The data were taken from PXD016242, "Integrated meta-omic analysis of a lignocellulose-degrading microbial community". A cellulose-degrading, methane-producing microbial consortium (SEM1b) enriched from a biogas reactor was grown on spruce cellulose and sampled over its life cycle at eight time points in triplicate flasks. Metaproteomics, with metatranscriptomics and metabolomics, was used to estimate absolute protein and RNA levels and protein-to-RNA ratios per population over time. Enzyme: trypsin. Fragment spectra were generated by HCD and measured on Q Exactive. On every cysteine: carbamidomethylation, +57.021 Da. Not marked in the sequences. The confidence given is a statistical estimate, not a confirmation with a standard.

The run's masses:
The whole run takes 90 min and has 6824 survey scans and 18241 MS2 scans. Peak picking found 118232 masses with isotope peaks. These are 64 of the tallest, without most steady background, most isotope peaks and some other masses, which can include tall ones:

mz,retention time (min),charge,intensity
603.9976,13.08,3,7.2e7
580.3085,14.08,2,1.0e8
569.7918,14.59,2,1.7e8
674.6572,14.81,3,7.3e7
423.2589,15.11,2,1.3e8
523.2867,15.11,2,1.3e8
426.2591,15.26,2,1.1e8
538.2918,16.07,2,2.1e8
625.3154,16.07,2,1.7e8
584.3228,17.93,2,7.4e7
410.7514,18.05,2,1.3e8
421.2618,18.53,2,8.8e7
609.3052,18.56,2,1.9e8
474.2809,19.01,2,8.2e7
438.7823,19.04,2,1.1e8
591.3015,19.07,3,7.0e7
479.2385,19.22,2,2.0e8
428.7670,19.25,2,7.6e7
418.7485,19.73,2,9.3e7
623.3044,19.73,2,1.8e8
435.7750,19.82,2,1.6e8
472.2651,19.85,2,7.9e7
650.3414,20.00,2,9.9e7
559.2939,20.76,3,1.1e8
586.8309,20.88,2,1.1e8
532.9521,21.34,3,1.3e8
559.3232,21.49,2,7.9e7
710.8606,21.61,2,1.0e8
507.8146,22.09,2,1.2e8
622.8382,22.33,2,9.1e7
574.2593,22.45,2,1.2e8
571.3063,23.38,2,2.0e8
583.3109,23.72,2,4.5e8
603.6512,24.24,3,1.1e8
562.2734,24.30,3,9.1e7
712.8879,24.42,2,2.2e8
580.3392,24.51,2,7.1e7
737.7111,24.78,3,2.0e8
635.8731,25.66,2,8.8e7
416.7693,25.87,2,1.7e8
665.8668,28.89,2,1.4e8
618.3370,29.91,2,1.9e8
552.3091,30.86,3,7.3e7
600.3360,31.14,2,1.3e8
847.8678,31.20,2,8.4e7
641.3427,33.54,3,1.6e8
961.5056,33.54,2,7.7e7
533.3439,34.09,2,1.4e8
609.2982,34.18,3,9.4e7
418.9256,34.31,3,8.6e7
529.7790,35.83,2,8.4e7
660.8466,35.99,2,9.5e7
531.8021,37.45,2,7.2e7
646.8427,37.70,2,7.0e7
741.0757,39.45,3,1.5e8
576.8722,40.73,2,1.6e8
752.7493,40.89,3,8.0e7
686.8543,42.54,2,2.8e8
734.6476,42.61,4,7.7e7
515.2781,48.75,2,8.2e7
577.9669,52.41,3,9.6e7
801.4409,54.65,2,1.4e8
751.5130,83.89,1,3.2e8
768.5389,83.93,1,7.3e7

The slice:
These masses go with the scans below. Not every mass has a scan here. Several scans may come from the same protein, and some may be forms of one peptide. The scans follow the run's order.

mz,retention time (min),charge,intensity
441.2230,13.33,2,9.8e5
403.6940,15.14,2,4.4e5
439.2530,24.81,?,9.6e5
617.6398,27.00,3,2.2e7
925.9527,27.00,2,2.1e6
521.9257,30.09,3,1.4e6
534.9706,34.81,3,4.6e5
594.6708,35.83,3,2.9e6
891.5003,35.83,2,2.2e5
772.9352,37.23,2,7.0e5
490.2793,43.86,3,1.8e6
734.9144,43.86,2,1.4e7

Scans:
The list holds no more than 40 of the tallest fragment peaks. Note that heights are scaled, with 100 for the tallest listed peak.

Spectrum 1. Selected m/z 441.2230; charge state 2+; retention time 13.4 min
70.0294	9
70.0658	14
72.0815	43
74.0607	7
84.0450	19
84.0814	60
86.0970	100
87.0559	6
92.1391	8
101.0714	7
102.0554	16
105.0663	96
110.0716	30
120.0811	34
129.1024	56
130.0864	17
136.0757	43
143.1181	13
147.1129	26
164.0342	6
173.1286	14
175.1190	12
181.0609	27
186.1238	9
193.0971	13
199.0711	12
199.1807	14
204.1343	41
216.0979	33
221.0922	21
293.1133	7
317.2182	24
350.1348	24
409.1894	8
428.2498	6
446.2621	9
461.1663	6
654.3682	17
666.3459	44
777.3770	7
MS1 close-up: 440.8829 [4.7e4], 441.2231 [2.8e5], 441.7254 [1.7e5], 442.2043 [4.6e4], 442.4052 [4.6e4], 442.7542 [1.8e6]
ID: SQGYEIGK
Match confidence: 95%
From: Phosphoglycerate kinase (pgk, F4LQV0, Tepidanaerobacter acetatoxydans)
Fragment assignments:
70.0294	9	unassigned
70.0658	14	unassigned
72.0815	43	unassigned
74.0607	7	unassigned
84.0450	19	imm. E-H2O
84.0814	60	imm. K-NH3
86.0970	100	imm. L/I
87.0559	6	unassigned
92.1391	8	unassigned
101.0714	7	imm. Q
102.0554	16	imm. E
105.0663	96	unassigned
110.0716	30	unassigned
120.0811	34	unassigned
129.1024	56	y1-H2O
130.0864	17	y1-NH3
136.0757	43	imm. Y
143.1181	13	unassigned
147.1129	26	y1
164.0342	6	unassigned
173.1286	14	unassigned
175.1190	12	unassigned
181.0609	27	unassigned
186.1238	9	y2-H2O
193.0971	13	unassigned
199.0711	12	b2-NH3
199.1807	14	unassigned
204.1343	41	y2
216.0979	33	b2
221.0922	21	unassigned
293.1133	7	unassigned
317.2182	24	y3
350.1348	24	int(GYE)
409.1894	8	unassigned
428.2498	6	y4-H2O
446.2621	9	y4
461.1663	6	unassigned
654.3682	17	unassigned
666.3459	44	y6
777.3770	7	y7-NH3

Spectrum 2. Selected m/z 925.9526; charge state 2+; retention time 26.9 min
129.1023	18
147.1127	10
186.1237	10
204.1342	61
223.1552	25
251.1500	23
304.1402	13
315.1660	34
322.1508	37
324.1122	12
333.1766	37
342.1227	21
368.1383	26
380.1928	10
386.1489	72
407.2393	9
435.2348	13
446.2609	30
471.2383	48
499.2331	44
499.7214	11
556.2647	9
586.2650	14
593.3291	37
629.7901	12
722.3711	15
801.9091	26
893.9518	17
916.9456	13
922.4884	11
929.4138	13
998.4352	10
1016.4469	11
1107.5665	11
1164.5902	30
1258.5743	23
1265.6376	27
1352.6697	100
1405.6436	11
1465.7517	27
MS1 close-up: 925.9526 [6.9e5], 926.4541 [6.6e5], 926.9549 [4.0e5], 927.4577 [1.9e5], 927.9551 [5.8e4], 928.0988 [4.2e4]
ID: M[+15.9949]THISTGGGASLEFLEGK
Match confidence: 98%
From: Phosphoglycerate kinase (pgk, F4LQV0, Tepidanaerobacter acetatoxydans)
Fragment assignments:
129.1023	18	y1-H2O
147.1127	10	y1
186.1237	10	y2-H2O
204.1342	61	y2
223.1552	25	int(HI-CO)
251.1500	23	int(HI)
304.1402	13	unassigned
315.1660	34	y3-H2O
322.1508	37	b3-CH4SO
324.1122	12	unassigned
333.1766	37	y3
342.1227	21	unassigned
368.1383	26	b3-H2O
380.1928	10	unassigned
386.1489	72	b3
407.2393	9	unassigned
435.2348	13	b4-CH4SO
446.2609	30	y4
471.2383	48	a4
499.2331	44	b4
499.7214	11	b11-H2O²⁺
556.2647	9	b12-H2O²⁺
586.2650	14	b5
593.3291	37	y5
629.7901	12	b13²⁺
722.3711	15	y6
801.9091	26	y16²⁺
893.9518	17	precursor-CH4SO²⁺
916.9456	13	precursor-H2O²⁺
922.4884	11	y8
929.4138	13	b10
998.4352	10	b11-H2O
1016.4469	11	b11
1107.5665	11	y11
1164.5902	30	y12
1258.5743	23	b13
1265.6376	27	y13
1352.6697	100	y14
1405.6436	11	b14
1465.7517	27	y15

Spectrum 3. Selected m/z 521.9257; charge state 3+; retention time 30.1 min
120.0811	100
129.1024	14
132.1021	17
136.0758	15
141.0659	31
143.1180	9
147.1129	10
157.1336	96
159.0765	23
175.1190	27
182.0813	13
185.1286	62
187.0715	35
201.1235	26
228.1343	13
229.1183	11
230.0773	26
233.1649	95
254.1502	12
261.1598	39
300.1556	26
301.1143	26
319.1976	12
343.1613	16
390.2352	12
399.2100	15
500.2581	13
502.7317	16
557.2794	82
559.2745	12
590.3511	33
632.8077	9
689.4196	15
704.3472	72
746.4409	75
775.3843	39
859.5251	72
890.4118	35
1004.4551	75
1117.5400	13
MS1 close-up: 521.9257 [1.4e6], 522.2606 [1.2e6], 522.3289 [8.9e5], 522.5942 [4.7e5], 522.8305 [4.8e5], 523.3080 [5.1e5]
ID: ADIFINDAFGTSHR
Match confidence: 99%
From: Phosphoglycerate kinase (pgk, F4LQV0, Tepidanaerobacter acetatoxydans)
Fragment assignments:
120.0811	100	imm. F
129.1024	14	unassigned
132.1021	17	unassigned
136.0758	15	unassigned
141.0659	31	unassigned
143.1180	9	unassigned
147.1129	10	unassigned
157.1336	96	unassigned
159.0765	23	a2
175.1190	27	y1
182.0813	13	unassigned
185.1286	62	unassigned
187.0715	35	b2
201.1235	26	int(DI-CO)
228.1343	13	int(IN)
229.1183	11	int(DI)
230.0773	26	int(ND)
233.1649	95	int(IF-CO)
254.1502	12	unassigned
261.1598	39	int(IF)
300.1556	26	b3
301.1143	26	int(NDA)
319.1976	12	unassigned
343.1613	16	int(IND)
390.2352	12	unassigned
399.2100	15	y3
500.2581	13	y4
502.7317	16	y9²⁺
557.2794	82	y5
559.2745	12	y10²⁺
590.3511	33	unassigned
632.8077	9	y11²⁺
689.4196	15	unassigned
704.3472	72	y6
746.4409	75	unassigned
775.3843	39	y7
859.5251	72	unassigned
890.4118	35	y8
1004.4551	75	y9
1117.5400	13	y10

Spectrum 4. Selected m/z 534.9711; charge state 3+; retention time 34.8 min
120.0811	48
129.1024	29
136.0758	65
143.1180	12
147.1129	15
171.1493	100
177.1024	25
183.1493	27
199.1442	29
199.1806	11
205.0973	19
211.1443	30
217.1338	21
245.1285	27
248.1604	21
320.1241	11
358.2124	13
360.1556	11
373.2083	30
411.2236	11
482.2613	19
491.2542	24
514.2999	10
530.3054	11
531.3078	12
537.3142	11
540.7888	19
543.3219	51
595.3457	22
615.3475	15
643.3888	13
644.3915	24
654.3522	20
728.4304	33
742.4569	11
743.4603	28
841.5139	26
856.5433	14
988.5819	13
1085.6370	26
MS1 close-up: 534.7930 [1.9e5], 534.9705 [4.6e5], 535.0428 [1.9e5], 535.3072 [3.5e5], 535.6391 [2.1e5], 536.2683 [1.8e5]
ID: VVGFDPFIINKPEK
Match confidence: 99%
From: Phosphoenolpyruvate carboxykinase (pckA, B5Y7A2, Coprothermobacter proteolyticus)
Fragment assignments:
120.0811	48	imm. F
129.1024	29	y1-H2O
136.0758	65	unassigned
143.1180	12	unassigned
147.1129	15	y1
171.1493	100	a2
177.1024	25	int(GF-CO)
183.1493	27	unassigned
199.1442	29	b2
199.1806	11	unassigned
205.0973	19	int(GF)
211.1443	30	unassigned
217.1338	21	int(PF-CO)
245.1285	27	int(PF)
248.1604	21	unassigned
320.1241	11	int(GFD)
358.2124	13	int(PFI)
360.1556	11	int(FDP)
373.2083	30	y3
411.2236	11	unassigned
482.2613	19	unassigned
491.2542	24	unassigned
514.2999	10	unassigned
530.3054	11	unassigned
531.3078	12	unassigned
537.3142	11	unassigned
540.7888	19	unassigned
543.3219	51	y9²⁺
595.3457	22	unassigned
615.3475	15	y5
643.3888	13	unassigned
644.3915	24	unassigned
654.3522	20	unassigned
728.4304	33	y6
742.4569	11	unassigned
743.4603	28	unassigned
841.5139	26	y7
856.5433	14	unassigned
988.5819	13	y8
1085.6370	26	y9

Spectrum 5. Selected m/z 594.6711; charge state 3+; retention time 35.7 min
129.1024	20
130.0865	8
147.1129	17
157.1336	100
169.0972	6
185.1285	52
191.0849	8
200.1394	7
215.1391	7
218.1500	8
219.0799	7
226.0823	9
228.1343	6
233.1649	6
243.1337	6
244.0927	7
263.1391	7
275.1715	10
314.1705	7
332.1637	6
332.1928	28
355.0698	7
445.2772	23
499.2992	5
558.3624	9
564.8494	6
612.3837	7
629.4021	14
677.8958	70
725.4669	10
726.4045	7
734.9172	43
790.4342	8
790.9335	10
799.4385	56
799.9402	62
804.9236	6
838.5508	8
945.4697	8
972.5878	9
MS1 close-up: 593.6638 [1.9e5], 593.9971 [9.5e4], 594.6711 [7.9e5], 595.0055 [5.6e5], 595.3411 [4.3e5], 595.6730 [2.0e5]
ID: ALENPERPFVAILGGAK
Match confidence: 99%
From: Phosphoglycerate kinase (pgk, F4LQV0, Tepidanaerobacter acetatoxydans)
Fragment assignments:
129.1024	20	y1-H2O
130.0865	8	y1-NH3
147.1129	17	y1
157.1336	100	a2
169.0972	6	unassigned
185.1285	52	b2
191.0849	8	unassigned
200.1394	7	y2-H2O
215.1391	7	int(LE-CO)
218.1500	8	y2
219.0799	7	unassigned
226.0823	9	int(EN-H2O)
228.1343	6	int(LGG)
233.1649	6	unassigned
243.1337	6	int(LE)
244.0927	7	int(EN)
263.1391	7	unassigned
275.1715	10	y3
314.1705	7	b3
332.1637	6	unassigned
332.1928	28	y4
355.0698	7	unassigned
445.2772	23	y5
499.2992	5	unassigned
558.3624	9	y6
564.8494	6	y11²⁺
612.3837	7	unassigned
629.4021	14	y7
677.8958	70	y13²⁺
725.4669	10	unassigned
726.4045	7	y14-NH3²⁺
734.9172	43	y14²⁺
790.4342	8	y15-H2O²⁺
790.9335	10	y15-H2O²⁺ M+1
799.4385	56	y15²⁺
799.9402	62	y15²⁺ M+1
804.9236	6	unassigned
838.5508	8	unassigned
945.4697	8	unassigned
972.5878	9	y10

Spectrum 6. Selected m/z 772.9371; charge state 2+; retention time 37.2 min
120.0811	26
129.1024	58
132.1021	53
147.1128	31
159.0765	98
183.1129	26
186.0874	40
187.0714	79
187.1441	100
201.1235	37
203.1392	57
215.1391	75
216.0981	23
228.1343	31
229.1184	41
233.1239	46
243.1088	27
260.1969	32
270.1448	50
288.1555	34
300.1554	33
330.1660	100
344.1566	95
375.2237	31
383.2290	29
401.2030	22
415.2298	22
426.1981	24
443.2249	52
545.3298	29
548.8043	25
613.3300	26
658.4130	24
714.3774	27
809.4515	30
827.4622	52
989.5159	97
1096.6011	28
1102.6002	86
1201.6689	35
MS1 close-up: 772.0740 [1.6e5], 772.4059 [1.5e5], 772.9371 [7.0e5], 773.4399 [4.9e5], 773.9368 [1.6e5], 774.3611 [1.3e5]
ID: unknown

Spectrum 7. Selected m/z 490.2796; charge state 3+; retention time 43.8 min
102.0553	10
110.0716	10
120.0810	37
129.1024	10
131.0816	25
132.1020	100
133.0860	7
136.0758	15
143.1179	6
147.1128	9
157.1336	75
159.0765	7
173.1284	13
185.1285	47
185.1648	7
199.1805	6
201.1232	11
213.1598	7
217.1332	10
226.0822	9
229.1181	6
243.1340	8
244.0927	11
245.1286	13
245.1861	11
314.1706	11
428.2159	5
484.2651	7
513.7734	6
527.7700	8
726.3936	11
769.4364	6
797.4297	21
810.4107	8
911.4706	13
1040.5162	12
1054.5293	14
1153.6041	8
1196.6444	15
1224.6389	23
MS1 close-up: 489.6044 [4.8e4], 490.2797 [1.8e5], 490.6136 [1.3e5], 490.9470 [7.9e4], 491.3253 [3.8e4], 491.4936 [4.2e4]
Compared with scan 5, the neutral mass is about 313.17 Da lighter. Recurring here: that scan's b2 and b3. Moved by the same mass: that scan's y5 to 132.1020 (y1 here), y6 to 245.1861 (y2 here).
ID: ALENPERPFVAIL
Match confidence: 99%
From: Phosphoglycerate kinase (pgk, F4LQV0, Tepidanaerobacter acetatoxydans)
Fragment assignments:
102.0553	10	imm. E
110.0716	10	unassigned
120.0810	37	imm. F
129.1024	10	unassigned
131.0816	25	unassigned
132.1020	100	y1
133.0860	7	unassigned
136.0758	15	unassigned
143.1179	6	unassigned
147.1128	9	unassigned
157.1336	75	a2
159.0765	7	unassigned
173.1284	13	unassigned
185.1285	47	b2
185.1648	7	unassigned
199.1805	6	unassigned
201.1232	11	unassigned
213.1598	7	unassigned
217.1332	10	int(PF-CO)
226.0822	9	int(EN-H2O)
229.1181	6	unassigned
243.1340	8	int(LE)
244.0927	11	int(EN)
245.1286	13	int(PF)
245.1861	11	y2
314.1706	11	b3
428.2159	5	b4
484.2651	7	unassigned
513.7734	6	unassigned
527.7700	8	b9²⁺
726.3936	11	int(PERPFV)
769.4364	6	unassigned
797.4297	21	unassigned
810.4107	8	b7
911.4706	13	unassigned
1040.5162	12	unassigned
1054.5293	14	b9
1153.6041	8	b10
1196.6444	15	a11
1224.6389	23	b11

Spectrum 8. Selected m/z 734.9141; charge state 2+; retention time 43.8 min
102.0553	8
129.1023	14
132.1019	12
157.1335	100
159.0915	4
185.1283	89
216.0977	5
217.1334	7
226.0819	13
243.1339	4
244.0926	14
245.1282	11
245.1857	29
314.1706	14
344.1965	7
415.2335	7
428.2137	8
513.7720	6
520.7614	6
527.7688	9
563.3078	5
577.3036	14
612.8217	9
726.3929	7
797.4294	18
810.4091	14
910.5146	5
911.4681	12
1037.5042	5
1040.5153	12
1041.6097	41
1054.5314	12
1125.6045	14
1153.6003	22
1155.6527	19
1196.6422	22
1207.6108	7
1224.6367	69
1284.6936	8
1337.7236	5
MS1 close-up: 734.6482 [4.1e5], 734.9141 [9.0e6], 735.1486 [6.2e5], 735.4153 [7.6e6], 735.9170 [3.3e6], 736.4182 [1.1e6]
Same neutral mass as scan 7, in a different charge state and at about the same time. Recurring here: that scan's b4, b7, b9, b9²⁺, b10, b11, y1 and y2.
ID: ALENPERPFVAIL
Match confidence: 99%
From: Phosphoglycerate kinase (pgk, F4LQV0, Tepidanaerobacter acetatoxydans)
Fragment assignments:
102.0553	8	imm. E
129.1023	14	unassigned
132.1019	12	y1
157.1335	100	a2
159.0915	4	unassigned
185.1283	89	b2
216.0977	5	int(EN-CO)
217.1334	7	int(PF-CO)
226.0819	13	int(EN-H2O)
243.1339	4	int(LE)
244.0926	14	int(EN)
245.1282	11	int(PF)
245.1857	29	y2
314.1706	14	b3
344.1965	7	int(PFV)
415.2335	7	int(PFVA)
428.2137	8	b4
513.7720	6	unassigned
520.7614	6	unassigned
527.7688	9	b9²⁺
563.3078	5	unassigned
577.3036	14	b10²⁺
612.8217	9	b11²⁺
726.3929	7	precursor-NH3²⁺
797.4294	18	unassigned
810.4091	14	b7
910.5146	5	unassigned
911.4681	12	unassigned
1037.5042	5	b9-NH3
1040.5153	12	unassigned
1041.6097	41	y9
1054.5314	12	b9
1125.6045	14	a10
1153.6003	22	b10
1155.6527	19	y10
1196.6422	22	a11
1207.6108	7	b11-NH3
1224.6367	69	b11
1284.6936	8	y11
1337.7236	5	b12

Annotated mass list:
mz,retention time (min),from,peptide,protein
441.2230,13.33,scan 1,SQGYEIGK,pgk
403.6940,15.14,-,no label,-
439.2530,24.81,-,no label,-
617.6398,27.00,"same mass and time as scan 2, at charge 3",M[+15.9949]THISTGGGASLEFLEGK,pgk
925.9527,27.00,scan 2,M[+15.9949]THISTGGGASLEFLEGK,pgk
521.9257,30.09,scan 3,ADIFINDAFGTSHR,pgk
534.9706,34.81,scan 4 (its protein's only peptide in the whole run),VVGFDPFIINKPEK,pckA (rests on one peptide)
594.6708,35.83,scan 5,ALENPERPFVAILGGAK,pgk
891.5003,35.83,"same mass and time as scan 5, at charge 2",ALENPERPFVAILGGAK,pgk
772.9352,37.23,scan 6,no label,-
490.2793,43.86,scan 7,ALENPERPFVAIL,pgk
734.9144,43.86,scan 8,ALENPERPFVAIL,pgk

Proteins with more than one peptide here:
- Scans 1, 2, 3, 5, 7 and 8: 5 peptides of Phosphoglycerate kinase (pgk, F4LQV0, Tepidanaerobacter acetatoxydans). These scans cover residues 139-152, 182-198, 229-236 and 366-383 of its 394 residues.